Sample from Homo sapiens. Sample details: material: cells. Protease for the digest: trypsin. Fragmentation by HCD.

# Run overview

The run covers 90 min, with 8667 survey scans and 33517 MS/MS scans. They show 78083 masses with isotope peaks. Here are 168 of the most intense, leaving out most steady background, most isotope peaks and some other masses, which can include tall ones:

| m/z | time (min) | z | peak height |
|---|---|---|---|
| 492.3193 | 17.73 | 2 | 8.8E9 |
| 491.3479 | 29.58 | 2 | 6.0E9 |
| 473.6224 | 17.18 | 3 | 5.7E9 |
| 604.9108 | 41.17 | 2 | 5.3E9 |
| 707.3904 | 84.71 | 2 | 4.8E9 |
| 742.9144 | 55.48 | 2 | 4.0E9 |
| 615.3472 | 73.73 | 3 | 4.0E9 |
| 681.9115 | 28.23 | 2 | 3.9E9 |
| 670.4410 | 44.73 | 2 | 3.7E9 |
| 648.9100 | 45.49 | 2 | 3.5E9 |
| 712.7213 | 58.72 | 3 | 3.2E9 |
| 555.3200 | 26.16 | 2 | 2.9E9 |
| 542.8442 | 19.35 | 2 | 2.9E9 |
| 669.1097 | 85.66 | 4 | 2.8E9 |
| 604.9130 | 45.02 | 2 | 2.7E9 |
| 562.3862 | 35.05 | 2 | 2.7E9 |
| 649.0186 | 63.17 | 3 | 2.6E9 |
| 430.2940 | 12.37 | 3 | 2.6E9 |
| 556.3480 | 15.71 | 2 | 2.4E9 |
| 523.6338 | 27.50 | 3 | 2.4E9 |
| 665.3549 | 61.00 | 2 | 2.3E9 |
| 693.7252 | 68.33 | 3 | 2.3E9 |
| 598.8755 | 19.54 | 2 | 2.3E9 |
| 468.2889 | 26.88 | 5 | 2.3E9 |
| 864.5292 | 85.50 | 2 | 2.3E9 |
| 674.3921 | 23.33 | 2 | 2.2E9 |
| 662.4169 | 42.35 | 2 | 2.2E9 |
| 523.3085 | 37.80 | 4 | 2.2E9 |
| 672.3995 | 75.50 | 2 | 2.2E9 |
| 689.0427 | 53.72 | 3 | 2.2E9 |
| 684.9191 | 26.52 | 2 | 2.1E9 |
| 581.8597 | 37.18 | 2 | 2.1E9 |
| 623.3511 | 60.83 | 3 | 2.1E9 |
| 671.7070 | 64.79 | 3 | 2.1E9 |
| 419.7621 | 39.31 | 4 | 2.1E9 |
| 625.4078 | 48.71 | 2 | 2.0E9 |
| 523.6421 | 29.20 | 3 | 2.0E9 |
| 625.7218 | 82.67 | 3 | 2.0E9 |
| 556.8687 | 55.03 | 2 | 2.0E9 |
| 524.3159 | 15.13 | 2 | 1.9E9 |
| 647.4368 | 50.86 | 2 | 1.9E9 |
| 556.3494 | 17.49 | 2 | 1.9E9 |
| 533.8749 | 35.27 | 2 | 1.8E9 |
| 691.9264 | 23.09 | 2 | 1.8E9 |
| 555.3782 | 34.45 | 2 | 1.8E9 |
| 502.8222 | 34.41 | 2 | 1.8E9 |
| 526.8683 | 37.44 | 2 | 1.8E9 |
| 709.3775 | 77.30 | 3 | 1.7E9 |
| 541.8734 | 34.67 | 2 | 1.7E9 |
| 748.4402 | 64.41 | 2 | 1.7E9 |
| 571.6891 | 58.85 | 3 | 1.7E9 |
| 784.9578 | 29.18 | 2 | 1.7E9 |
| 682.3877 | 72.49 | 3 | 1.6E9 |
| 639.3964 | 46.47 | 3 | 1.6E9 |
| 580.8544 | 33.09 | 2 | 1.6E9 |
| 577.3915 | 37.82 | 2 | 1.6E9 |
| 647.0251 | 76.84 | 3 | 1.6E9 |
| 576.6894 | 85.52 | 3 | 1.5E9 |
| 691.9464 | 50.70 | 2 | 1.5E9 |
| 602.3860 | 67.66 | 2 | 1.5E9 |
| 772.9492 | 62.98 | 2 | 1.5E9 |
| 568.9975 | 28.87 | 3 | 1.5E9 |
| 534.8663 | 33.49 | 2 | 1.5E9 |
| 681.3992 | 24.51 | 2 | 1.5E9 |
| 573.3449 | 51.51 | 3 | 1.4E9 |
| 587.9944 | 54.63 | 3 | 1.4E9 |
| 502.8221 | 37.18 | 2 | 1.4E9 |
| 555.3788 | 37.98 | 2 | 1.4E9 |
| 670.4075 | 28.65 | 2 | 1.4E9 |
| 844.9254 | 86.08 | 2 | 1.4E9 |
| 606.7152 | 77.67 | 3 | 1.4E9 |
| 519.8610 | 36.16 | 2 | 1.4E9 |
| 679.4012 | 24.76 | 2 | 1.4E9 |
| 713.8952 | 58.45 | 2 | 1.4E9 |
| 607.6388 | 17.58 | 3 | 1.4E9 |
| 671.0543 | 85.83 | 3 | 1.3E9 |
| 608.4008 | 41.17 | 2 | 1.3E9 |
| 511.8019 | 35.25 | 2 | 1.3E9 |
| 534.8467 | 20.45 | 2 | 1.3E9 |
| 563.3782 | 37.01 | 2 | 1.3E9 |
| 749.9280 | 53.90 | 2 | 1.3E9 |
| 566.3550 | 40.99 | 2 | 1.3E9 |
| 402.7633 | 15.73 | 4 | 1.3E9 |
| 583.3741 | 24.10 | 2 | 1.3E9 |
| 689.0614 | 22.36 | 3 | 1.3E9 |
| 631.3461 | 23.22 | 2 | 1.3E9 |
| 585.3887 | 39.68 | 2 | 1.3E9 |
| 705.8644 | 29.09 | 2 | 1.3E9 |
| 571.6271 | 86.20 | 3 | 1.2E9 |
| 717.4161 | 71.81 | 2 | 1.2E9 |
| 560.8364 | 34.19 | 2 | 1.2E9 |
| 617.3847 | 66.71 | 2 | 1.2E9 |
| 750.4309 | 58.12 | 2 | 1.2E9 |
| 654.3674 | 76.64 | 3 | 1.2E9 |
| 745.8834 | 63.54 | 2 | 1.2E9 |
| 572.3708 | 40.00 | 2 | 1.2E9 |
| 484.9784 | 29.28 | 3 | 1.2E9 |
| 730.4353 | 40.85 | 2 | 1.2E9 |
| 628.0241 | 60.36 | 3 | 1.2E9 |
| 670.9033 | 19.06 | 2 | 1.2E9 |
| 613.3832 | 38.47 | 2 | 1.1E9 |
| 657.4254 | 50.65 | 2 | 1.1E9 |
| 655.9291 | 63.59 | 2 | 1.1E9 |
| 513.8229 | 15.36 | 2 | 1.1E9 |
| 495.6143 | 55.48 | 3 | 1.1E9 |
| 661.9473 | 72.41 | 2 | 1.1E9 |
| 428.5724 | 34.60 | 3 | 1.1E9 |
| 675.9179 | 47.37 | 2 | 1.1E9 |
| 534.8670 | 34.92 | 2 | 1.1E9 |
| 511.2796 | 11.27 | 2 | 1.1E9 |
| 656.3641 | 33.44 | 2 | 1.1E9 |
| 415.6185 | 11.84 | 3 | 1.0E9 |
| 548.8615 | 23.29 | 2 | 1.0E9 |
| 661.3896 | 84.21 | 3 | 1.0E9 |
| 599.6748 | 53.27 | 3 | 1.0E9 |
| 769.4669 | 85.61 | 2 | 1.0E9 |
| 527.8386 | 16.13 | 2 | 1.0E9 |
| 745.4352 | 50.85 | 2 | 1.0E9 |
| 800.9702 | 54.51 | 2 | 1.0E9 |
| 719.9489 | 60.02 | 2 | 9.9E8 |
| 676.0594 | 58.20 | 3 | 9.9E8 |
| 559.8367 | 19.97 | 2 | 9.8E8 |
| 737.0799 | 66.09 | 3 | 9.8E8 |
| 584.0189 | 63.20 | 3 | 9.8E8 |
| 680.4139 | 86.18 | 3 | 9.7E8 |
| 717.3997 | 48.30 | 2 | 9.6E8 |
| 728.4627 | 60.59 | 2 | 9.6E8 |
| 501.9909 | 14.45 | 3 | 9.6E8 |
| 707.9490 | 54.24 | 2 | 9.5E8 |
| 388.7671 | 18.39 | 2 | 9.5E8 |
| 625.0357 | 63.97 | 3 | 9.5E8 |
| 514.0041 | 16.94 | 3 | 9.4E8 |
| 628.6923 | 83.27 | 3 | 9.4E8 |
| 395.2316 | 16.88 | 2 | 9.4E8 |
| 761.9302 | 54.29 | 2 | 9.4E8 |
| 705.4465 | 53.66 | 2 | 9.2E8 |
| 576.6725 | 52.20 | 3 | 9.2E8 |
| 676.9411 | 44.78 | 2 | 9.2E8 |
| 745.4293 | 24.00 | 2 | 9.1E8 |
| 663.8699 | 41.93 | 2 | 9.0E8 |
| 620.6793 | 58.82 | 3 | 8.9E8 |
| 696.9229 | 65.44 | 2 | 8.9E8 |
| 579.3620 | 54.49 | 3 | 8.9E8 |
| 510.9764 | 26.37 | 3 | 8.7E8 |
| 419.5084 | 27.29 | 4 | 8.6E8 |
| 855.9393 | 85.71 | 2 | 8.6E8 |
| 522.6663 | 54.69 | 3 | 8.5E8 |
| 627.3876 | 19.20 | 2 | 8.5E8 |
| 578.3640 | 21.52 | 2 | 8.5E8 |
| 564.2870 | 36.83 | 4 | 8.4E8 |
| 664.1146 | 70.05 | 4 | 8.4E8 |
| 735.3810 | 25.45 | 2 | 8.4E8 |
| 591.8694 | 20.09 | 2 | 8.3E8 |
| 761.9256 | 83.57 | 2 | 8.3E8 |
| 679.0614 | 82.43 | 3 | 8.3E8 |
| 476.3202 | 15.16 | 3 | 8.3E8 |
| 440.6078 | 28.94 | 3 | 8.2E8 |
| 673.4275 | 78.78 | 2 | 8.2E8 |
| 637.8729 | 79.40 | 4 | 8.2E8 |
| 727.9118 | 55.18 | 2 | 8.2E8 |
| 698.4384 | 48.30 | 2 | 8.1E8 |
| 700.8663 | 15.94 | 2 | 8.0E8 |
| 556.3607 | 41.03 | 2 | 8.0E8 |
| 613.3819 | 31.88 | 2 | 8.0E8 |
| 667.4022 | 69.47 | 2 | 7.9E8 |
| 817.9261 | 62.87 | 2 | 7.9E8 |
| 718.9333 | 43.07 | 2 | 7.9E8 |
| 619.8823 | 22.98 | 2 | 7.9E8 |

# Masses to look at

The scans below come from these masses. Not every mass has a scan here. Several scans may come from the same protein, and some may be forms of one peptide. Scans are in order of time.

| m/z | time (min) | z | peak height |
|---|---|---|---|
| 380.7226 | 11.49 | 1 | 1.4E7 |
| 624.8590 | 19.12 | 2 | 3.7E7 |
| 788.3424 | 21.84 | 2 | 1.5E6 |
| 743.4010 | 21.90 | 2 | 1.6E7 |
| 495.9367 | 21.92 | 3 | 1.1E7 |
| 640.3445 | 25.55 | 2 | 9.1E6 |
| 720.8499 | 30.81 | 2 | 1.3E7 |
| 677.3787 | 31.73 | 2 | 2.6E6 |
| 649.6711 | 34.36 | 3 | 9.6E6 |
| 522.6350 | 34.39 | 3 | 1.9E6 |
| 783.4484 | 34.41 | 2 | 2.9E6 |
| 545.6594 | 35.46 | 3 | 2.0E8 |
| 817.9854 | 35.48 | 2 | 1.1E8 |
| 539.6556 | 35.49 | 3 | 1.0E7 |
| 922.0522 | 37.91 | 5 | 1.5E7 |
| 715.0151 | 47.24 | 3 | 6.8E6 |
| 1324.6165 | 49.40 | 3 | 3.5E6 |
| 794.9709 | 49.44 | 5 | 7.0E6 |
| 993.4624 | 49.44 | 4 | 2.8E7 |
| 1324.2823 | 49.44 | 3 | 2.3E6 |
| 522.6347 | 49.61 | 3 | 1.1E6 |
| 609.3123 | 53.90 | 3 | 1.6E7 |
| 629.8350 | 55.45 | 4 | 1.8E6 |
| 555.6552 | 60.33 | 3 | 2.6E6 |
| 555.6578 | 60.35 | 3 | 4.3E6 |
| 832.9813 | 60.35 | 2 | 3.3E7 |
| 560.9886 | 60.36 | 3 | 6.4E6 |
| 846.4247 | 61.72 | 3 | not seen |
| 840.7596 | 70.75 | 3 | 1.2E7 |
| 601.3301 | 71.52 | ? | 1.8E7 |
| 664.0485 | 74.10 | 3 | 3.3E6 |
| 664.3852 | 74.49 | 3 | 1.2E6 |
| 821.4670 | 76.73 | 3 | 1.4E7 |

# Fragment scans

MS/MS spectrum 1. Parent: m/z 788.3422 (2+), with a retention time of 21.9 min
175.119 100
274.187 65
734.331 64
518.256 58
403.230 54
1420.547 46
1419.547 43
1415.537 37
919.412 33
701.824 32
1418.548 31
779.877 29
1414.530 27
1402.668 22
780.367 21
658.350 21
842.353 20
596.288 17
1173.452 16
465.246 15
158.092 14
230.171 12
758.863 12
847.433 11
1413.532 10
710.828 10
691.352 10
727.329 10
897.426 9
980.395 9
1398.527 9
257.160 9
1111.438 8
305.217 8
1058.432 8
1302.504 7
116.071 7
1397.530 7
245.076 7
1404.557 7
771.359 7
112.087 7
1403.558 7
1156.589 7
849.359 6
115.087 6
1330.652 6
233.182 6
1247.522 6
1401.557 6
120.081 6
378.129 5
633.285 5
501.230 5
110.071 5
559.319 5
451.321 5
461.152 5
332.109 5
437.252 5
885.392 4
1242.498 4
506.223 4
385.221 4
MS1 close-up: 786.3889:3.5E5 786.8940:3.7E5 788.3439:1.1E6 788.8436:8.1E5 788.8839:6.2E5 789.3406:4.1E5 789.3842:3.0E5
Matched peaks:
112.087,imm R-NH3
158.092,y1-NH3+
175.119,y1+
245.076,int. DE
257.160,y2-NH3+
274.187,y2+
305.217,tag ion
332.109,int. DTD
385.221,y3-H2O+
403.230,y3+
437.252,a1+
461.152,int. TDDE
465.246,b1+
501.230,y4-NH3+
518.256,y4+
596.288,b2+
633.285,y5+
727.329,b3+
734.331,y6+
842.353,b4+
849.359,y7+
980.395,y8+
1058.432,b6+
1111.438,y9+
1173.452,b7+
1302.504,b8+
1401.557,b9+
Best match: [+304.2071]-C[+57.0215]MMDTDDEVR
Posterior probability: 99%
From: Coatomer subunit gamma-2 (COPG2, Q9UBF2)

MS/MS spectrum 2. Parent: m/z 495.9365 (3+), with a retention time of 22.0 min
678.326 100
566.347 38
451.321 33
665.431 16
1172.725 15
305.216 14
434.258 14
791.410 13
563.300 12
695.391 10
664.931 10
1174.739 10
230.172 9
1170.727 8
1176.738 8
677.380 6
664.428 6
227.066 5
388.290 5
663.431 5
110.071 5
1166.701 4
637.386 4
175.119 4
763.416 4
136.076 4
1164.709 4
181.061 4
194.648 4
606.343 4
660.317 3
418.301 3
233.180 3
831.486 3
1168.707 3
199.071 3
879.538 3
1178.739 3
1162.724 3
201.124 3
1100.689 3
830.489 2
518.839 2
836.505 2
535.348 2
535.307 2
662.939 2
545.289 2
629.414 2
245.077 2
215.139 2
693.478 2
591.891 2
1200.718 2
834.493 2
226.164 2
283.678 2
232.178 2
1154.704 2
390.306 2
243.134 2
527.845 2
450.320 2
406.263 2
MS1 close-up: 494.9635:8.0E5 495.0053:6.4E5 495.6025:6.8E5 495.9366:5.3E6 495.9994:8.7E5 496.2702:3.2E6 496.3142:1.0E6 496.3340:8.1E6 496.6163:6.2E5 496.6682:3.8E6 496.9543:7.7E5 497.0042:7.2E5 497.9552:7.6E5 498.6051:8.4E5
Matched peaks:
215.139,int. LE-CO
226.164,y1++
227.066,int. ED-H2O
243.134,int. LE
245.077,int. ED
283.678,y2++
305.216,tag ion
406.263,a1+
434.258,b1+
451.321,y1+
535.307,a2+
545.289,b2-H2O+
563.300,b2+
566.347,y2+
660.317,b3-H2O+
677.380,y3-H2O+
678.326,b3+
695.391,y3+
763.416,a4+
791.410,b4+
Best match: [+304.2071]-EEDLEDK[+304.2071]
Posterior probability: 98%
From: Heat shock protein 105 kDa (HSPH1, Q92598)

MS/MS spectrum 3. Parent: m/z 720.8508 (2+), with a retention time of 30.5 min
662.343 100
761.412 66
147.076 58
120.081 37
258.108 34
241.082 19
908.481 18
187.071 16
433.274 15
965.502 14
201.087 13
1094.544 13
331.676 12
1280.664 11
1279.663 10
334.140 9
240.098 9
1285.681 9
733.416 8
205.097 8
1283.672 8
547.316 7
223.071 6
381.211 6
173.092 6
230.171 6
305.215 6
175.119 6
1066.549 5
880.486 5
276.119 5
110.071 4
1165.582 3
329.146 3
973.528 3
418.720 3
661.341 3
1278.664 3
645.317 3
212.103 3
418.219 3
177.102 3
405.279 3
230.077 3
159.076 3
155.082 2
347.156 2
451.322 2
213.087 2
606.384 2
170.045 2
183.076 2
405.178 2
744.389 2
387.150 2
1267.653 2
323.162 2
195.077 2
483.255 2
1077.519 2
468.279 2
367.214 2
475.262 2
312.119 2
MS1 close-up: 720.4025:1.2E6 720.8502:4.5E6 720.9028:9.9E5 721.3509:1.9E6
Matched peaks:
120.081,imm F
147.076,y1+
159.076,int. GE-CO
173.092,int. EA-CO
177.102,int. FG-CO
183.076,int. EA-H2O
187.071,int. GE
201.087,int. EA
205.097,int. FG
230.077,int. ND
258.108,y2-H2O+
276.119,y2+
305.215,tag ion
329.146,y3-H2O+
334.140,int. FGE
347.156,y3+
387.150,int. GEAE
405.178,int. FGEA
405.279,a1+
433.274,b1+
547.316,b2+
645.317,b3-NH3+
662.343,b3+
733.416,a4+
744.389,b4-NH3+
761.412,b4+
880.486,a5+
908.481,b5+
965.502,b6+
1066.549,a7+
1077.519,b7-NH3+
1094.544,b7+
1165.582,b8+
Best match: [+304.2071]-QNDVFGEAEQ
Posterior probability: 99%
From: Rab GDP dissociation inhibitor alpha (GDI1, P31150)

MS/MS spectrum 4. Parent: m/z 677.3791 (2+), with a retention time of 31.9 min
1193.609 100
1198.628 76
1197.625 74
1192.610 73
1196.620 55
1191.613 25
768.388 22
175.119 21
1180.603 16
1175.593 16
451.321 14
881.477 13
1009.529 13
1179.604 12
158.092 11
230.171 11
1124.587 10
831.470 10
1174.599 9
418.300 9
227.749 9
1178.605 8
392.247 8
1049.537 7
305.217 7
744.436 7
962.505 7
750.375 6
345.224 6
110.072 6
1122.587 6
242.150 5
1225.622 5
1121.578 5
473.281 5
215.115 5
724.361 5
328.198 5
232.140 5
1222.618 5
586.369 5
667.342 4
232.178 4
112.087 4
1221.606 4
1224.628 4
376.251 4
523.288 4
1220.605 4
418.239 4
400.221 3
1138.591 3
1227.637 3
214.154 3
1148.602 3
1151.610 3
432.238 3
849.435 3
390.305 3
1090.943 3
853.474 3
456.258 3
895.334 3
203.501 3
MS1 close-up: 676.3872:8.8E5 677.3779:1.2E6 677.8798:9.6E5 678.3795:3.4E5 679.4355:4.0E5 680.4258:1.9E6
Matched peaks:
112.087,imm R-NH3
158.092,y1-NH3+
175.119,y1+
215.115,y2-NH3+
232.140,y2+
305.217,tag ion
328.198,y3-NH3+
345.224,y3+
392.247,b1+
456.258,y4-NH3+
473.281,y4+
523.288,b2+
586.369,y5+
667.342,b4+
744.436,y7+
750.375,b5-H2O+
768.388,b5+
831.470,y8+
853.474,a6+
881.477,b6+
962.505,y9+
1009.529,b7+
Best match: [+304.2071]-SMSGTIQLGR
Posterior probability: 99%
From: Vesicle transport protein SEC20 (BNIP1, Q12981)

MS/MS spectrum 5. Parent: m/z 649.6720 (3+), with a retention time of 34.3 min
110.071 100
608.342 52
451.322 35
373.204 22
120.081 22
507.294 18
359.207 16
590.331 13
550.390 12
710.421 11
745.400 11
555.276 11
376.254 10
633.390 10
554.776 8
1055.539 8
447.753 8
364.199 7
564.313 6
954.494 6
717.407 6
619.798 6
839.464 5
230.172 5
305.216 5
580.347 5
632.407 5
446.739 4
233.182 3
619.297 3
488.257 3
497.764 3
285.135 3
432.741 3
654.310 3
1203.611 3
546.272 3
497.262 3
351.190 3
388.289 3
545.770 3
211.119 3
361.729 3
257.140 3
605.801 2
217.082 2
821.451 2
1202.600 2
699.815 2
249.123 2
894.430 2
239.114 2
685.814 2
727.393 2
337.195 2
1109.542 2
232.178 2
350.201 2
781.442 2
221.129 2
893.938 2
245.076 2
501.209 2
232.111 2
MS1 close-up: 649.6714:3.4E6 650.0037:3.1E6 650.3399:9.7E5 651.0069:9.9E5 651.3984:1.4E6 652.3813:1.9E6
Matched peaks:
110.071,imm H
120.081,imm F
211.119,int. TH-CO
217.082,int. TD
221.129,int. FT-CO
239.114,int. TH
245.076,int. DE
249.123,int. FT
257.140,int. HF-CO
285.135,int. HF
305.216,tag ion
364.199,b4-H2O++
373.204,b4++
376.254,b1+
446.739,b5++
451.322,y1+
488.257,b6-H2O++
497.262,b6++
497.764,b6++ 13C
501.209,int. HFTD
507.294,b2+
545.770,b7-H2O++
546.272,b7-H2O++ 13C
550.390,y2+
554.776,b7++
555.276,b7++ 13C
580.347,a3+
590.331,b3-H2O+
608.342,b3+
619.297,b8++
710.421,y3+
717.407,a4+
727.393,b4-H2O+
745.400,b4+
821.451,y4-H2O+
839.464,y4+
954.494,y5+
1055.539,y6+
1202.600,y7+
Best match: [+304.2071]-AMTHFTDEC[+57.0215]VK[+304.2071]
Posterior probability: 99%
From: Serine/threonine-protein kinase TBK1 (TBK1, Q9UHD2)

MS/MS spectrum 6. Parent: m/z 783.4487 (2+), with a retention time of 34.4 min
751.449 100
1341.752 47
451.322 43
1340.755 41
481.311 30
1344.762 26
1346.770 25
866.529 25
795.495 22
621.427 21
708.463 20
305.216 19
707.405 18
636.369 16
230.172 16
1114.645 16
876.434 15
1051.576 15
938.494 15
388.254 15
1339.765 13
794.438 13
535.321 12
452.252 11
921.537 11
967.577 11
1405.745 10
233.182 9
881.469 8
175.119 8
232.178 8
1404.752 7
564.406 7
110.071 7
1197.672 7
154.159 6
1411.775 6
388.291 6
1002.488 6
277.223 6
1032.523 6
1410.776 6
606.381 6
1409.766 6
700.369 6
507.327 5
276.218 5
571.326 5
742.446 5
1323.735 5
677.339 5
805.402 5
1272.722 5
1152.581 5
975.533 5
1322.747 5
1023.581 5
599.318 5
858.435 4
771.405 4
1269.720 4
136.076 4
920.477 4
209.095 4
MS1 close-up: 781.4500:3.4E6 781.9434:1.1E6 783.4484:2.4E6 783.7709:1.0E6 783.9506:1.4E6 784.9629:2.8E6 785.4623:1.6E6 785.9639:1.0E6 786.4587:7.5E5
Matched peaks:
305.216,tag ion
451.322,y1+
452.252,b1+
535.321,b2-CH4SO+
564.406,y2+
571.326,a2+
599.318,b2+
621.427,y3+
636.369,b3-CH4SO+
700.369,b3+
707.405,b4-CH4SO+
708.463,y4+
751.449,p-CH4SO++
771.405,b4+
794.438,b5-CH4SO+
795.495,y5+
858.435,b5+
866.529,y6+
881.469,b6-CH4SO+
938.494,b7-CH4SO+
967.577,y7+
1002.488,b7+
1051.576,b8-CH4SO+
1114.645,y8+
Best match: [+304.2071]-M[+15.9949]FTASSGIK[+304.2071]
Posterior probability: 99%
From: Serine/threonine-protein kinase TBK1 (TBK1, Q9UHD2)

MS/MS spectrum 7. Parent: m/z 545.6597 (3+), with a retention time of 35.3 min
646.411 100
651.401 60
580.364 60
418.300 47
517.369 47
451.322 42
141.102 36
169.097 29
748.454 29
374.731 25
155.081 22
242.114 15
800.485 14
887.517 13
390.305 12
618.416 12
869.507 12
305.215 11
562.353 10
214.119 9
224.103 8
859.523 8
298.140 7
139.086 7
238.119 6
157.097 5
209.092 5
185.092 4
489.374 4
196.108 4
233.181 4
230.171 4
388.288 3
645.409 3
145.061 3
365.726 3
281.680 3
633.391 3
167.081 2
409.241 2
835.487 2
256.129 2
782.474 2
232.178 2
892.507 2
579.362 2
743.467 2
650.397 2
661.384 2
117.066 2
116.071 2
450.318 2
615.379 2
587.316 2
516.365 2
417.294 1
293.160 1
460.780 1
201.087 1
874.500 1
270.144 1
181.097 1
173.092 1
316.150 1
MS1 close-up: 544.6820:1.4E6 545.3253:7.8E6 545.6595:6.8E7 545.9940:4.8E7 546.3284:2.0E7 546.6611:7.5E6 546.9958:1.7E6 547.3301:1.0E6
Matched peaks:
117.066,int. GS-CO
141.102,int. PA-CO
145.061,int. GS
155.081,int. PG
157.097,int. SP-CO
167.081,int. SP-H2O
169.097,int. PA
173.092,int. AE-CO
185.092,int. SP
201.087,int. AE
224.103,int. PGS-H2O
238.119,int. SPA-H2O
242.114,int. PGS
256.129,int. SPA
281.680,y2-H2O++
298.140,int. PAE
305.215,tag ion
365.726,y4-H2O++
374.731,y4++
390.305,a1+
409.241,y5-H2O++
418.300,b1+
451.322,y1+
489.374,a2+
517.369,b2+
562.353,y2-H2O+
580.364,y2+
618.416,a3+
633.391,y3-H2O+
646.411,b3+
651.401,y3+
743.467,b4+
748.454,y4+
782.474,b5-H2O+
800.485,b5+
835.487,y5+
859.523,a6+
869.507,b6-H2O+
874.500,y6-H2O+
887.517,b6+
892.507,y6+
Best match: [+304.2071]-LVEPGSPAEK[+304.2071]
Posterior probability: 99%
From: Na(+)/H(+) exchange regulatory cofactor NHE-RF1 (NHERF1, O14745)

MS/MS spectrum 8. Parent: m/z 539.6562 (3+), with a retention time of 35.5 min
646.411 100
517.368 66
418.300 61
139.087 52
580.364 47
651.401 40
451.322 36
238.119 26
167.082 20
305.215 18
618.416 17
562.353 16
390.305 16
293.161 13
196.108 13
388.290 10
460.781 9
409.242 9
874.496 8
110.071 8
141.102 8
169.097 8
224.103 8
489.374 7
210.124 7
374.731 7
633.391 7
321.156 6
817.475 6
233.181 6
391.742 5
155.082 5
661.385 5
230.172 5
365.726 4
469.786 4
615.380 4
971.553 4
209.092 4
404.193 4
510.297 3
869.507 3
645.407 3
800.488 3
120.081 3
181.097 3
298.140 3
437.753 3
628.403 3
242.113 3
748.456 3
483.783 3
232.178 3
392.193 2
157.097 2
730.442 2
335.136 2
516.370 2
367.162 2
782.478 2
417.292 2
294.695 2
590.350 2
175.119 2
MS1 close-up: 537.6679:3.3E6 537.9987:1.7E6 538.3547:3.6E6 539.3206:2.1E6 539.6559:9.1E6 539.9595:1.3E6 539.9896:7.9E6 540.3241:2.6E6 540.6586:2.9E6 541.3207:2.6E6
Relative to scan 7, the neutral mass is about 18.01 Da lighter. Recurring here: that scan's b2+, b3+, b5+, y1+, y2+, y3+, y4+ and y4++. Shifted by that mass: scan 7's b6+ to 869.507, y5+ to 817.475, y6+ to 874.496.
Matched peaks:
139.087,int. S[-18.0106]P-CO
141.102,int. PA-CO
155.082,int. PG
167.082,int. S[-18.0106]P
169.097,int. PA
224.103,int. PGS[-18.0106]
238.119,int. S[-18.0106]PA
298.140,int. PAE
305.215,tag ion
321.156,int. PGS[-18.0106]P
365.726,y4-H2O++
367.162,int. S[-18.0106]PAE
374.731,y4++
390.305,a1+
392.193,int. PGS[-18.0106]PA
409.242,y5++
418.300,b1+
437.753,y6++
451.322,y1+
489.374,a2+
517.368,b2+
562.353,y2-H2O+
580.364,y2+
618.416,a3+
628.403,b3-H2O+
633.391,y3-H2O+
646.411,b3+
651.401,y3+
730.442,y4-H2O+
748.456,y4+
782.478,b5-H2O+
800.488,b5+
817.475,y5+
869.507,b6+
874.496,y6+
971.553,y7+
Best match: [+304.2071]-LVEPGS[-18.0106]PAEK[+304.2071]
Posterior probability: 90%
From: Na(+)/H(+) exchange regulatory cofactor NHE-RF1 (NHERF1, O14745)

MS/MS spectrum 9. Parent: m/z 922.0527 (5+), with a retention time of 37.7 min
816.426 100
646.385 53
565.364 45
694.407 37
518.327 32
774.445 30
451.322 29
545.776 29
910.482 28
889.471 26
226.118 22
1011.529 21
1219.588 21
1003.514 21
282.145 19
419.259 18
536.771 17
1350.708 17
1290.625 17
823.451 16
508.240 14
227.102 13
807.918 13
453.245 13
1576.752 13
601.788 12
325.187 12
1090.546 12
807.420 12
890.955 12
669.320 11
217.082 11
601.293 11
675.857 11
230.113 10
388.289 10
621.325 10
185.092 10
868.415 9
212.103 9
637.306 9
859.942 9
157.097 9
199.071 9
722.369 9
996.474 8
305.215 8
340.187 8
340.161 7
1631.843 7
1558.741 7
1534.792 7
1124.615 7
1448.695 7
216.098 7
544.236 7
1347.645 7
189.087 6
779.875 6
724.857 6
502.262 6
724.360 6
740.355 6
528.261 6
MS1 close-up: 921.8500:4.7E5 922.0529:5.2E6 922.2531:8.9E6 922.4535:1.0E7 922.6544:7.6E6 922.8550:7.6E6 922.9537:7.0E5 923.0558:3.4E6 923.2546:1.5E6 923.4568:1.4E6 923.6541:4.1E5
Matched peaks:
157.097,int. SP-CO
185.092,int. SP
189.087,int. TS
199.071,int. SE-H2O
212.103,int. TQ-H2O
216.098,int. SQ
217.082,int. SE
226.118,int. QP
227.102,int. PE
230.113,int. TQ
282.145,int. SPP
305.215,tag ion
325.187,int. PQV
340.187,int. PEL
419.259,b1+
451.322,y1+
453.245,int. QPQV
508.240,int. PPSPE
518.327,b2+
565.364,y2+
621.325,int. PPSPEL
646.385,b3+
669.320,int. PQVQTD
675.857,y9++
694.407,y3+
774.445,b4+
807.420,y12-H2O++
807.918,y12-NH3++
816.426,y12++
823.451,y4+
859.942,y13++
889.471,b5+
910.482,y5+
1003.514,b6+
1011.529,y6+
1090.546,b7+
1124.615,y7+
1219.588,b8+
1290.625,b9+
1347.645,b10+
1350.708,y9+
1448.695,b11+
1534.792,y11+
1558.741,b12-H2O+
1576.752,b12+
1631.843,y12+
Best match: [+304.2071]-NVQQDNSEAGTQPQVQTDAQQTSQSPPSPELTSEENK[+304.2071]
Posterior probability: 99%
From: Heat shock protein 105 kDa (HSPH1, Q92598)

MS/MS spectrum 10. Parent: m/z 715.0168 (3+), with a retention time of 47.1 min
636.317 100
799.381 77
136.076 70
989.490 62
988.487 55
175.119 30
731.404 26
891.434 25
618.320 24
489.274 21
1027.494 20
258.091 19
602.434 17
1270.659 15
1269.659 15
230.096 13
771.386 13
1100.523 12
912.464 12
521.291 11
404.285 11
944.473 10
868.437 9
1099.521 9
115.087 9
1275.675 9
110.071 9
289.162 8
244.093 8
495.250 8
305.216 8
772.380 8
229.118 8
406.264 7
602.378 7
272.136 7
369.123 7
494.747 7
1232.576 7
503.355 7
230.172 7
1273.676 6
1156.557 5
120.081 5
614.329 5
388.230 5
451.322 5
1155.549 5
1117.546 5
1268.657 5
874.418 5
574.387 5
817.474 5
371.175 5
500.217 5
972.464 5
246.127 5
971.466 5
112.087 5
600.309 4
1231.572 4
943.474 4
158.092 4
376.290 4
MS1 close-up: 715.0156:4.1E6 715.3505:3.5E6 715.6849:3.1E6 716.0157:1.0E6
Matched peaks:
112.087,imm R-NH3
136.076,imm Y
158.092,y1-NH3+
175.119,y1+
229.118,int. LD
230.096,int. PC[+57.0215]-CO
244.093,int. DQ
258.091,int. PC[+57.0215]
272.136,y2-NH3+
289.162,y2+
305.216,tag ion
371.175,int. PC[+57.0215]L
388.230,y3+
406.264,b1+
489.274,y4+
494.747,y8++
495.250,y8++ 13C
500.217,int. PC[+57.0215]LE
521.291,b2+
600.309,y5-H2O+
618.320,y5+
636.317,b3+
731.404,y6+
771.386,a4+
799.381,b4+
874.418,y7-NH3+
891.434,y7+
912.464,b5+
971.466,y8-NH3+
972.464,y8-NH3+ 13C
988.487,y8+
989.490,y8+ 13C
1027.494,b6+
1099.521,y9-NH3+
1100.523,y9-NH3+ 13C
1155.549,b7+
1156.557,b7+ 13C
1231.572,y10+
Best match: [+304.2071]-TDDYLDQPC[+57.0215]LETVNR
Posterior probability: 99%
From: Rab GDP dissociation inhibitor alpha (GDI1, P31150)

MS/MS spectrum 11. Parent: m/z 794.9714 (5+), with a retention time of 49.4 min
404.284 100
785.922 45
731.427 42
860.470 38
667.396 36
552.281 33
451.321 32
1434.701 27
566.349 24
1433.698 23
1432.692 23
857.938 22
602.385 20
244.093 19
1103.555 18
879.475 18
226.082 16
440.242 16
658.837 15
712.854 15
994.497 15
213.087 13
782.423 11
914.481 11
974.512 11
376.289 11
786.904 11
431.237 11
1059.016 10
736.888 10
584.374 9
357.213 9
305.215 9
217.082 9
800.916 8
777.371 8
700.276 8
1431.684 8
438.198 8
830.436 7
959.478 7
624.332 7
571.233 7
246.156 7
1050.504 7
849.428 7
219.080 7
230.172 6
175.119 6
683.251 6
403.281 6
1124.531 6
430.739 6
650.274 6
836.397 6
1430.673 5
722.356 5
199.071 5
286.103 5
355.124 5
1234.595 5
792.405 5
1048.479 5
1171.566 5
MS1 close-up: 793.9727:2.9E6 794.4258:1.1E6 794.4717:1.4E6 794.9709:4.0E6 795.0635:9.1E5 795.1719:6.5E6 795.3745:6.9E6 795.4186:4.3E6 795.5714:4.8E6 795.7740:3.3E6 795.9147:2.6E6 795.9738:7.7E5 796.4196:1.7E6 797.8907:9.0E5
Matched peaks:
199.071,int. SE-H2O
213.087,int. PD
217.082,int. SE
219.080,int. MS
226.082,int. EN-H2O
244.093,int. EN
305.215,tag ion
376.289,a1+
404.284,b1+
431.237,y5-H2O++
438.198,int. PPEN
440.242,y5++
451.321,y1+
566.349,y2+
571.233,int. PTEEN
584.374,b3-H2O+
602.385,b3+
658.837,y9++
667.396,y3+
700.276,int. PTEENE
731.427,b4+
736.888,y10++
782.423,y4+
792.405,y11-NH3++
800.916,y11++
849.428,y12-NH3++
857.938,y12++
860.470,b5+
879.475,y5+
914.481,y13++
974.512,b6+
994.497,y14++
1050.504,y15-NH3++
1059.016,y15++
1103.555,b7+
1124.531,y16++
1234.595,b8+
Best match: [+304.2071]-VPTEENEMSSEADMEC[+57.0215]LNQRPPENPDTDK[+304.2071]
Posterior probability: 99%
From: Heat shock protein 105 kDa (HSPH1, Q92598)

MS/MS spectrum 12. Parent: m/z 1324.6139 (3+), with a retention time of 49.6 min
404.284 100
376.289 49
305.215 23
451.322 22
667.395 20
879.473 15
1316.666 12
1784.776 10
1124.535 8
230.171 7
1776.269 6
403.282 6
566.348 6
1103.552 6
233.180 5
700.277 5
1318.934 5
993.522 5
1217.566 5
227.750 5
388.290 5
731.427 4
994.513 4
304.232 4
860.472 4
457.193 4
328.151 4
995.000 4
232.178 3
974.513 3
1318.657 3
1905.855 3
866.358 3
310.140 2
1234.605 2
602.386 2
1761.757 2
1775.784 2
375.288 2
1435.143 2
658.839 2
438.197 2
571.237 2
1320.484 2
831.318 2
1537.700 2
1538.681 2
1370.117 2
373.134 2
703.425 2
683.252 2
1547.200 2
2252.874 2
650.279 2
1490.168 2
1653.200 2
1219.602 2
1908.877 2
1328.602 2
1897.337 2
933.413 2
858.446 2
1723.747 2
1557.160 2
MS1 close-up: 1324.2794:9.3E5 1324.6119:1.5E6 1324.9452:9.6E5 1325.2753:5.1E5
Matched peaks:
305.215,tag ion
310.140,int. PTE-H2O
328.151,int. PTE
373.134,int. EEN
376.289,a1+
404.284,b1+
438.197,int. PPEN
451.322,y1+
457.193,int. PTEE
566.348,y2+
571.237,int. PTEEN
602.386,b3+
650.279,int. PPENPD
658.839,y9++
667.395,y3+
700.277,int. PTEENE
731.427,b4+
858.446,y12++
860.472,b5+
879.473,y5+
974.513,b6+
993.522,y6+
995.000,y14++
1103.552,b7+
1217.566,b8-NH3+
1219.602,y8+
1234.605,b8+
1316.666,y9+
1318.934,p-NH3+++
1328.602,b20++
1435.143,y22++
1490.168,b23++
1537.700,b11+
1538.681,b24-NH3++
1547.200,b24++
1653.200,b26++
1723.747,b13+
1775.784,y28-H2O++
1776.269,y28-NH3++
1784.776,y28++
Best match: [+304.2071]-VPTEENEMSSEADMEC[+57.0215]LN[+0.9840]QRPPENPDTDK[+304.2071]
Posterior probability: 45%
Alternative assignments: [+304.2071]-VPTEENEMSSEADMEC[+57.0215]LNQ[+0.9840]RPPENPDTDK[+304.2071] (confidence 15%); [+304.2071]-VPTEENEMSSEADMEC[+57.0215]LNQRPPENPDTDK[+304.2071] with an M+1 precursor (confidence 10%)
From: Heat shock protein 105 kDa (HSPH1, Q92598), if the peptide is right

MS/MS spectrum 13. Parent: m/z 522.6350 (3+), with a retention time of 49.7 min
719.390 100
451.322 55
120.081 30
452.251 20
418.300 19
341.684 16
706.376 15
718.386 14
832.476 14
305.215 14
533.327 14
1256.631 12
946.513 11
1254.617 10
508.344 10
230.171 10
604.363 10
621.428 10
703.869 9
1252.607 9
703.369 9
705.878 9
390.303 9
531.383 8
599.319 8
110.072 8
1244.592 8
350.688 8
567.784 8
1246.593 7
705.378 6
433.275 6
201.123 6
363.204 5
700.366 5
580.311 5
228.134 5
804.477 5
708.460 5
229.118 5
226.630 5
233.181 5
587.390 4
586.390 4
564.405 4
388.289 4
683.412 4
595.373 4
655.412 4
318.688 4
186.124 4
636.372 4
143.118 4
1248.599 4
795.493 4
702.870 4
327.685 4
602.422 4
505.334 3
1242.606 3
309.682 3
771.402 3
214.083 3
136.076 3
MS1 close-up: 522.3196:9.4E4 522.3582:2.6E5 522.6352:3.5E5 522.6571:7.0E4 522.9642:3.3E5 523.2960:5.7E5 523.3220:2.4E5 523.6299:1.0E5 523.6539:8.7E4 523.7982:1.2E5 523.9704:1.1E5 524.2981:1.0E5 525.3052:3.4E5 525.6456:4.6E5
The same neutral mass as scan 6, in a different charge state, but 15 min later. The peaks in common include scan 6's b2+, b3+, b4+, y1+, y2+, y3+, y4+ and y5+.
Matched peaks:
120.081,imm F
305.215,tag ion
451.322,y1+
452.251,b1+
564.405,y2+
599.319,b2+
621.428,y3+
636.372,b3-CH4SO+
700.366,b3+
708.460,y4+
771.402,b4+
795.493,y5+
Best match: [+304.2071]-M[+15.9949]FTASSGIK[+304.2071]
Posterior probability: 99%
From: Serine/threonine-protein kinase TBK1 (TBK1, Q9UHD2)

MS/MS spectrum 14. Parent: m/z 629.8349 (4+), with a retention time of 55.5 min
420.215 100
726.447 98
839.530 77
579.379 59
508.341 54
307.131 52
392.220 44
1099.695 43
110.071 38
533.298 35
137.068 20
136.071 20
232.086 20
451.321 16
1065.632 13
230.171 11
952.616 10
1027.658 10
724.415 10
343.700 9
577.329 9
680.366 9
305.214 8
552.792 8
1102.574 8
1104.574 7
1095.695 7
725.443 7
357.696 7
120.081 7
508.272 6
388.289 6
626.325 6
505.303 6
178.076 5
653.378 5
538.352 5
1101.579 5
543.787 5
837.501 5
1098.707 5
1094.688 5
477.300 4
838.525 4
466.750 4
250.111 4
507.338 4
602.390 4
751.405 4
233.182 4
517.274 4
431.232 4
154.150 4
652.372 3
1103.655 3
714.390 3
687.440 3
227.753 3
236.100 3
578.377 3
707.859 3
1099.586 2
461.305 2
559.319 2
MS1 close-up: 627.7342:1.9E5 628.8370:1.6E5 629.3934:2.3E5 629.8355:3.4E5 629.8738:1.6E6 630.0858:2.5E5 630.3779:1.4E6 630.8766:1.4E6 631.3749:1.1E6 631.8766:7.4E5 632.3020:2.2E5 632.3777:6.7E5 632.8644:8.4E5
Matched peaks:
110.071,imm H
120.081,imm F
305.214,tag ion
357.696,b4++
431.232,b5++
451.321,y1+
466.750,b6++
508.272,b7-H2O++
517.274,b7++
538.352,y2+
543.787,b8-H2O++
552.792,b8++
559.319,b3-H2O+
577.329,b3+
626.325,b9++
653.378,y3+
707.859,b10++
714.390,b4+
724.415,y4+
837.501,y5+
1104.574,b8+
Best match: [+304.2071]-ANSHFATAFYQHLADSK[+304.2071]
Posterior probability: 99%
From: Antithrombin-III (SERPINC1, P41361, Bos taurus), a common contaminant

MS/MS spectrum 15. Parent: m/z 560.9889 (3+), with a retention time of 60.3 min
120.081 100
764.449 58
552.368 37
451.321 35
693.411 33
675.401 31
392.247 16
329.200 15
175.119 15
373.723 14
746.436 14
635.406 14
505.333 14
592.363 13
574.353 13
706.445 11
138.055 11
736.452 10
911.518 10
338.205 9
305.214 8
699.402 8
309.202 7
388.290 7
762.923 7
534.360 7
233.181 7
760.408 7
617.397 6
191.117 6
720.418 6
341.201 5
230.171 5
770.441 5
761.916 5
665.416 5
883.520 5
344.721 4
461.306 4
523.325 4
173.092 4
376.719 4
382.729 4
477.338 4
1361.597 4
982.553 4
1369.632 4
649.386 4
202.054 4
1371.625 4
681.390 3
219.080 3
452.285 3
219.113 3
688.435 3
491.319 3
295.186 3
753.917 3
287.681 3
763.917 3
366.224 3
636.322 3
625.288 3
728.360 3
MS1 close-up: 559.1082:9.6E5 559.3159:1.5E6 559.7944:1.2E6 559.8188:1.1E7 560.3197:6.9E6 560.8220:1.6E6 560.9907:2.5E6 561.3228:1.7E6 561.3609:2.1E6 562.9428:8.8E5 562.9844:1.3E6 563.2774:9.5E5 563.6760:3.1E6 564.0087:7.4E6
Matched peaks:
120.081,imm F
173.092,int. TA
191.117,int. AF-CO
219.080,int. AM[+15.9949]
219.113,int. AF
305.214,tag ion
341.201,y3-H2O++
376.719,y4-H2O++
392.247,b1+
451.321,y1+
477.338,a2+
505.333,b2+
534.360,y2-H2O+
552.368,y2+
574.353,b3-H2O+
592.363,b3+
635.406,y3-CH4SO+
665.416,a4+
675.401,b4-H2O+
681.390,y3-H2O+
693.411,b4+
699.402,y3+
706.445,y4-CH4SO+
736.452,a5+
746.436,b5-H2O+
764.449,b5+
770.441,y4+
883.520,a6+
911.518,b6+
982.553,b7+
Best match: [+304.2071]-SISTAFAM[+15.9949]TK[+304.2071]
Posterior probability: 99%
From: Antithrombin-III (SERPINC1, P41361, Bos taurus), a common contaminant

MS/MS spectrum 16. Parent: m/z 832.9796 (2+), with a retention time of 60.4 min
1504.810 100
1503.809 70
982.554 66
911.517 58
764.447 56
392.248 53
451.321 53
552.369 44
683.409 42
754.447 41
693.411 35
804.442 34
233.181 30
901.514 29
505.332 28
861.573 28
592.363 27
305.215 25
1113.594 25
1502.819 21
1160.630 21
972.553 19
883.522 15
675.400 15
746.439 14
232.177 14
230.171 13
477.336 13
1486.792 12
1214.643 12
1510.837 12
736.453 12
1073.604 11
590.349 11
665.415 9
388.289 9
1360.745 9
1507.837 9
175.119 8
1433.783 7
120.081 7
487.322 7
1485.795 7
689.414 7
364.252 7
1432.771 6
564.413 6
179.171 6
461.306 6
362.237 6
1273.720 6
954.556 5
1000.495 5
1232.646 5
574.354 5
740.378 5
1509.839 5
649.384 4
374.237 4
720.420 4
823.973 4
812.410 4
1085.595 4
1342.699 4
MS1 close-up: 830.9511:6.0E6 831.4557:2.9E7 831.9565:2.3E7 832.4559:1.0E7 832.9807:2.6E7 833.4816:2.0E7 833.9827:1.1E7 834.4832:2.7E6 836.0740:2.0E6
Against scan 15, this peptide measures about 16.00 Da lighter. Recurring here: scan 15's b2+, b3+, b4+, b5+, b6+, b7+, y1+ and y2+. Shifted by that mass: that scan's y3+ to 683.409, y4+ to 754.447.
Matched peaks:
120.081,imm F
305.215,tag ion
364.252,a1+
392.248,b1+
451.321,y1+
477.336,a2+
487.322,b2-H2O+
505.332,b2+
552.369,y2+
574.354,b3-H2O+
592.363,b3+
665.415,a4+
675.400,b4-H2O+
683.409,y3+
693.411,b4+
736.453,a5+
746.439,b5-H2O+
754.447,y4+
764.447,b5+
823.973,p-H2O++
883.522,a6+
901.514,y5+
911.517,b6+
954.556,a7+
972.553,y6+
982.554,b7+
1073.604,y7+
1085.595,a8+
1113.594,b8+
1160.630,y8+
1214.643,b9+
1273.720,y9+
Best match: [+304.2071]-SISTAFAMTK[+304.2071]
Posterior probability: 99%
From: Antithrombin-III (SERPINC1, P41361, Bos taurus), a common contaminant

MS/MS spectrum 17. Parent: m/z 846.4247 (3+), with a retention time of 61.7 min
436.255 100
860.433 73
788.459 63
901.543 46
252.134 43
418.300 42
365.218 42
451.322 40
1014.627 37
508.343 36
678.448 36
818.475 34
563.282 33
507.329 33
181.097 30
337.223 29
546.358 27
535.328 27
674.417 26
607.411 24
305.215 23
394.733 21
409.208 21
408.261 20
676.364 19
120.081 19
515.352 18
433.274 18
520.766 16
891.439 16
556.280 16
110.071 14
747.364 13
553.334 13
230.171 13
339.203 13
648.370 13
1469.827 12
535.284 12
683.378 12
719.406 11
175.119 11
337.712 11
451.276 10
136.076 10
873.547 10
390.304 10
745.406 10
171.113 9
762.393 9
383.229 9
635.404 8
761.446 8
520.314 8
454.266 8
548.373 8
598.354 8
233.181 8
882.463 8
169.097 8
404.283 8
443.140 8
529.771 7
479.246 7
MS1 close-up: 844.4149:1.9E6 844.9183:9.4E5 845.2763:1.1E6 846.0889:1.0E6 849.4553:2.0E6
Matched peaks:
120.081,imm F
305.215,tag ion
390.304,a1+
418.300,b1+
451.322,y1+
515.352,b2+
598.354,y2+
635.404,y3-CH4SO+
745.406,b4+
860.433,b5+
882.463,y5-CH4SO+
Best match: [+304.2071]-LPDDDPTAVAGSFSC[+57.0215]TM[+15.9949]K[+304.2071] with an M+1 precursor
Posterior probability: 80%
From: Coatomer subunit gamma-2 (COPG2, Q9UBF2), if the peptide is right

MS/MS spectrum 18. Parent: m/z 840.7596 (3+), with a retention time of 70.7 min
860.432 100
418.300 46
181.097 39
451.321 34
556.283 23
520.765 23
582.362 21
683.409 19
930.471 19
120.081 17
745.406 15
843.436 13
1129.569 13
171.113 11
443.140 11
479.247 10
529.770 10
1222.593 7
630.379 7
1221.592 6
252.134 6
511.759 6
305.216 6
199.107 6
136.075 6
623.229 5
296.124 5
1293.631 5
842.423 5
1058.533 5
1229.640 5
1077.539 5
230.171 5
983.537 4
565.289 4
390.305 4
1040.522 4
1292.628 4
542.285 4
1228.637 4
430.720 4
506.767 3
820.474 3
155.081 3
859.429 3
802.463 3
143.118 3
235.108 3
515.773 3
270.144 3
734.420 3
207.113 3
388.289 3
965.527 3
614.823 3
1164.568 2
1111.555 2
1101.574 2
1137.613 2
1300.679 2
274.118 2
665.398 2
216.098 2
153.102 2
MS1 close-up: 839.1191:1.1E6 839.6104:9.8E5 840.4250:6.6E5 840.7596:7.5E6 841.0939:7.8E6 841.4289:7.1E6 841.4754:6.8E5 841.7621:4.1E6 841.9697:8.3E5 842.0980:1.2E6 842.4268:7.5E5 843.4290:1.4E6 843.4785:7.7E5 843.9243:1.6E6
Matched peaks:
120.081,imm F
143.118,int. AV-CO
171.113,int. AV
181.097,int. PT-H2O
199.107,int. PT
207.113,int. SF-CO
216.098,int. AGS
235.108,int. SF
252.134,int. PTA-H2O
270.144,int. PTA
305.216,tag ion
390.305,a1+
418.300,b1+
443.140,int. PDDD
451.321,y1+
582.362,y2+
630.379,b3+
665.398,y3-H2O+
683.409,y3+
745.406,b4+
842.423,b5-H2O+
843.436,y4+
860.432,b5+
930.471,y5+
1040.522,b7-H2O+
1058.533,b7+
1077.539,y6+
1101.574,a8+
1111.555,b8-H2O+
1129.569,b8+
1164.568,y7+
1221.592,y8+
1222.593,y8+ 13C
1228.637,b9+
1229.640,b9+ 13C
1292.628,y9+
1293.631,y9+ 13C
Best match: [+304.2071]-LPDDDPTAVAGSFSC[+57.0215]TMK[+304.2071]
Posterior probability: 99%
From: Coatomer subunit gamma-2 (COPG2, Q9UBF2)

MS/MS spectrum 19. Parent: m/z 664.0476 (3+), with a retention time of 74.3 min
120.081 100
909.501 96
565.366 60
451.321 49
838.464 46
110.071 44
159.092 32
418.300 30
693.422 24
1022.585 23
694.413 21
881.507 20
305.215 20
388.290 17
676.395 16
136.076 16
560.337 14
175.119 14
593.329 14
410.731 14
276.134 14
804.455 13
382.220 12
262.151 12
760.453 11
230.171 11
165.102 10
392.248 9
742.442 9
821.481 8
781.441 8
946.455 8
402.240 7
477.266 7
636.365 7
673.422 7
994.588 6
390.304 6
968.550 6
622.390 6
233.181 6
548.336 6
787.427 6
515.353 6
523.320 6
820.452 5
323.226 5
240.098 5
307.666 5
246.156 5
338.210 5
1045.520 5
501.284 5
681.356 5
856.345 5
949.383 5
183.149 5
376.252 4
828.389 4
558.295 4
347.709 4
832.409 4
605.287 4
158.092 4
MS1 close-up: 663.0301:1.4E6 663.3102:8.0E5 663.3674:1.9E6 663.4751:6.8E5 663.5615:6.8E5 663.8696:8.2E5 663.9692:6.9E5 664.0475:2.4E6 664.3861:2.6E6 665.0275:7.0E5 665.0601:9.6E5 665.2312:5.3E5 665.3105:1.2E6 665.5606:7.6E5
Matched peaks:
120.081,imm F
276.134,int. FQ
305.215,tag ion
390.304,a1+
418.300,b1+
451.321,y1+
548.336,y2-NH3+
565.366,b2+
676.395,b3-H2O+
693.422,y3+
694.413,b3+
781.441,b4+
804.455,y4-NH3+
820.452,b5-H2O+
821.481,y4+
838.464,b5+
881.507,a6+
909.501,b6+
968.550,y5+
994.588,a7+
1022.585,b7+
Best match: [+304.2071]-LFESGAIFQQNK[+304.2071]
Posterior probability: 99%
From: Zinc finger BED domain-containing protein 4 (ZBED4, O75132)

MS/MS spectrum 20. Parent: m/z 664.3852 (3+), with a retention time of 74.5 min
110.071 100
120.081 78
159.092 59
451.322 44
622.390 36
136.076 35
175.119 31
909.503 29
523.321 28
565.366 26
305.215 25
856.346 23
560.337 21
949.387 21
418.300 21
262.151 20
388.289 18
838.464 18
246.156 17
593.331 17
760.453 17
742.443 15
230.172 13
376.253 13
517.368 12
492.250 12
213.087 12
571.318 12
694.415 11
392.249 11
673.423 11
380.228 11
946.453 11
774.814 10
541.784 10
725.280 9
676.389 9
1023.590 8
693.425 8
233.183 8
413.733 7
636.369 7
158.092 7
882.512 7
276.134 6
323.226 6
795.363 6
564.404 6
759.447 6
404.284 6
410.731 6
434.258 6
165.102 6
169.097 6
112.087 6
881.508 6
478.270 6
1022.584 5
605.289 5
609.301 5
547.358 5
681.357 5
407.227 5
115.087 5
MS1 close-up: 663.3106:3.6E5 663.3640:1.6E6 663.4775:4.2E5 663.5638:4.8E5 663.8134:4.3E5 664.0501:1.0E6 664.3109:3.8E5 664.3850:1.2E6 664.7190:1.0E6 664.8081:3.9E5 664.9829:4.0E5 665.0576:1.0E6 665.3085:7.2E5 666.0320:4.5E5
Matched peaks:
120.081,imm F
305.215,tag ion
418.300,b1+
451.322,y1+
547.358,b2-H2O+
565.366,b2+
693.425,y3+
694.415,b3+
838.464,b5+
881.508,a6+
882.512,a6+ 13C
909.503,b6+
1022.584,b7+
1023.590,b7+ 13C
Best match: [+304.2071]-LFESGAIFQQNK[+304.2071] with an M+1 precursor
Posterior probability: 99%
From: Zinc finger BED domain-containing protein 4 (ZBED4, O75132)

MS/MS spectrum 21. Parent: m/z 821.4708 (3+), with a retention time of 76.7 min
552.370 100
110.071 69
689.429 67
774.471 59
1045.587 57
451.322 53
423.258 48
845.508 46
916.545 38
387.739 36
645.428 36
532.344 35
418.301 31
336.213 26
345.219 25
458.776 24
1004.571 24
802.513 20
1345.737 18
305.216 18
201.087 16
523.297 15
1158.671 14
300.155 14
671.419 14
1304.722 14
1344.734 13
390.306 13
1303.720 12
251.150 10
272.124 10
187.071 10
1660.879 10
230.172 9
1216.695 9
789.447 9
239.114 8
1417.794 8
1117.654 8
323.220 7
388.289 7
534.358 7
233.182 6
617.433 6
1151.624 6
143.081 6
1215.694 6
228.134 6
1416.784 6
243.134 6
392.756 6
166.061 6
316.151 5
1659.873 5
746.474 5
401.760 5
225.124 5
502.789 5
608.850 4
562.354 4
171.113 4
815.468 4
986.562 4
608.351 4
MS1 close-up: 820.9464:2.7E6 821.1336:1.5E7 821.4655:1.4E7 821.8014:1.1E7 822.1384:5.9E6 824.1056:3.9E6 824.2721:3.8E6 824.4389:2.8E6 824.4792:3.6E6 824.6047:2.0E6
Matched peaks:
110.071,imm H
143.081,int. AA
171.113,int. LG
187.071,int. GE
201.087,int. EA
225.124,int. LE-H2O
228.134,int. NL
239.114,int. HT
243.134,int. LE
251.150,int. IH
272.124,int. EAA
300.155,int. ELG
305.216,tag ion
316.151,int. ISD
336.213,y3-H2O++
345.219,y3++
390.306,a1+
392.756,y4-H2O++
401.760,y4++
418.301,b1+
451.322,y1+
502.789,y6++
532.344,b2+
534.358,y2-H2O+
552.370,y2+
617.433,a3+
645.428,b3+
671.419,y3-H2O+
689.429,y3+
746.474,a4+
774.471,b4+
802.513,y4+
845.508,b5+
916.545,b6+
986.562,y6-H2O+
1004.571,y6+
1045.587,b7+
1117.654,y7+
1158.671,b8+
1215.694,b9+
1216.695,b9+ 13C
1303.720,y9+
1304.722,y9+ 13C
1344.734,b10+
1345.737,b10+ 13C
1659.873,b13+
1660.879,b13+ 13C
Best match: [+304.2071]-INLEAAELGEISDIHTK[+304.2071] with an M+1 precursor
Posterior probability: 99%
From: Serine/threonine-protein kinase TBK1 (TBK1, Q9UHD2)

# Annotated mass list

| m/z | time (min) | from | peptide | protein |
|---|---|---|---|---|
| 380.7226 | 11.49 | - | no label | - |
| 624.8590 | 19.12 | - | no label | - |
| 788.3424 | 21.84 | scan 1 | [+304.2071]-C[+57.0215]MMDTDDEVR | COPG2 |
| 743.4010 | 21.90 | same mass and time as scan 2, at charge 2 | [+304.2071]-EEDLEDK[+304.2071] | HSPH1 |
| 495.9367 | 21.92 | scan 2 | [+304.2071]-EEDLEDK[+304.2071] | HSPH1 |
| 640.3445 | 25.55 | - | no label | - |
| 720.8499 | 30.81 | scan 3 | [+304.2071]-QNDVFGEAEQ | GDI1 |
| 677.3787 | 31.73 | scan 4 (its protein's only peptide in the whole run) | [+304.2071]-SMSGTIQLGR | BNIP1 (rests on one peptide) |
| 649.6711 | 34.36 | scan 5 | [+304.2071]-AMTHFTDEC[+57.0215]VK[+304.2071] | TBK1 |
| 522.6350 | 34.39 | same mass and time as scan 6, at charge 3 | [+304.2071]-M[+15.9949]FTASSGIK[+304.2071] | TBK1 |
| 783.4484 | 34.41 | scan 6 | [+304.2071]-M[+15.9949]FTASSGIK[+304.2071] | TBK1 |
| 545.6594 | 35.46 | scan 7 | [+304.2071]-LVEPGSPAEK[+304.2071] | NHERF1 |
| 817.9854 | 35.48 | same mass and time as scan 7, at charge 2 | [+304.2071]-LVEPGSPAEK[+304.2071] | NHERF1 |
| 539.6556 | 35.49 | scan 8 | [+304.2071]-LVEPGS[-18.0106]PAEK[+304.2071] | NHERF1 |
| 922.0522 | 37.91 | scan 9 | [+304.2071]-NVQQDNSEAGTQPQVQTDAQQTSQSPPSPELTSEENK[+304.2071] | HSPH1 |
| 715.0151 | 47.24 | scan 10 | [+304.2071]-TDDYLDQPC[+57.0215]LETVNR | GDI1 |
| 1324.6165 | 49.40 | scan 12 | [+304.2071]-VPTEENEMSSEADMEC[+57.0215]LN[+0.9840]QRPPENPDTDK[+304.2071] (only a guess) | HSPH1, if the peptide is right |
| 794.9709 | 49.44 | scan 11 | [+304.2071]-VPTEENEMSSEADMEC[+57.0215]LNQRPPENPDTDK[+304.2071] | HSPH1 |
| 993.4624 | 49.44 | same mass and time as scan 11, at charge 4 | [+304.2071]-VPTEENEMSSEADMEC[+57.0215]LNQRPPENPDTDK[+304.2071] | HSPH1 |
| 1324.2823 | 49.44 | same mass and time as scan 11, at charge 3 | [+304.2071]-VPTEENEMSSEADMEC[+57.0215]LNQRPPENPDTDK[+304.2071] | HSPH1 |
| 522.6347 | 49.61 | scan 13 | [+304.2071]-M[+15.9949]FTASSGIK[+304.2071] | TBK1 |
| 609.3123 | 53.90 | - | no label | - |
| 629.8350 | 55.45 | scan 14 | [+304.2071]-ANSHFATAFYQHLADSK[+304.2071] | SERPINC1 of Bos taurus, a contaminant |
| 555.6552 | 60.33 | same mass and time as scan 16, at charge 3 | [+304.2071]-SISTAFAMTK[+304.2071] | SERPINC1 of Bos taurus, a contaminant |
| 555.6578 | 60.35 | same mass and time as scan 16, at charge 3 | [+304.2071]-SISTAFAMTK[+304.2071] | SERPINC1 of Bos taurus, a contaminant |
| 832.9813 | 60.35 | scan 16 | [+304.2071]-SISTAFAMTK[+304.2071] | SERPINC1 of Bos taurus, a contaminant |
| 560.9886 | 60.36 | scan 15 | [+304.2071]-SISTAFAM[+15.9949]TK[+304.2071] | SERPINC1 of Bos taurus, a contaminant |
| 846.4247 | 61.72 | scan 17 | [+304.2071]-LPDDDPTAVAGSFSC[+57.0215]TM[+15.9949]K[+304.2071] with an M+1 precursor (uncertain) | COPG2, if the peptide is right |
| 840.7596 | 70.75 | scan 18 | [+304.2071]-LPDDDPTAVAGSFSC[+57.0215]TMK[+304.2071] | COPG2 |
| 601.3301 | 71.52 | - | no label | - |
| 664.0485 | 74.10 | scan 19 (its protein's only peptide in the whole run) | [+304.2071]-LFESGAIFQQNK[+304.2071] | ZBED4 (rests on one peptide) |
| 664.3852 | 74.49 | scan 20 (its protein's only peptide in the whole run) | [+304.2071]-LFESGAIFQQNK[+304.2071] with an M+1 precursor | ZBED4 (rests on one peptide) |
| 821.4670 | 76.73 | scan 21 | [+304.2071]-INLEAAELGEISDIHTK[+304.2071] with an M+1 precursor | TBK1 |

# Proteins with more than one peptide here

- Scans 1 and 18: 2 peptides of Coatomer subunit gamma-2 (COPG2, Q9UBF2). These scans cover residues 516-525 and 709-726 of its 871 residues. Scan 17 may belong here too.
- Scans 2, 9 and 11: 3 peptides of Heat shock protein 105 kDa (HSPH1, Q92598). These scans cover residues 501-566 and 825-831 of its 858 residues. Scan 12 may belong here too.
- Scans 3 and 10: 2 peptides of Rab GDP dissociation inhibitor alpha (GDI1, P31150). These scans cover residues 194-208 and 438-447 of its 447 residues.
- Scans 5, 6, 13 and 21: 3 peptides of Serine/threonine-protein kinase TBK1 (TBK1, Q9UHD2). These scans cover residues 488-504, 597-607 and 662-670 of its 729 residues.
- Scans 14, 15 and 16: 2 peptides of Antithrombin-III (SERPINC1, P41361, Bos taurus), a common contaminant. These scans cover residues 87-103 and 115-124 of its 465 residues.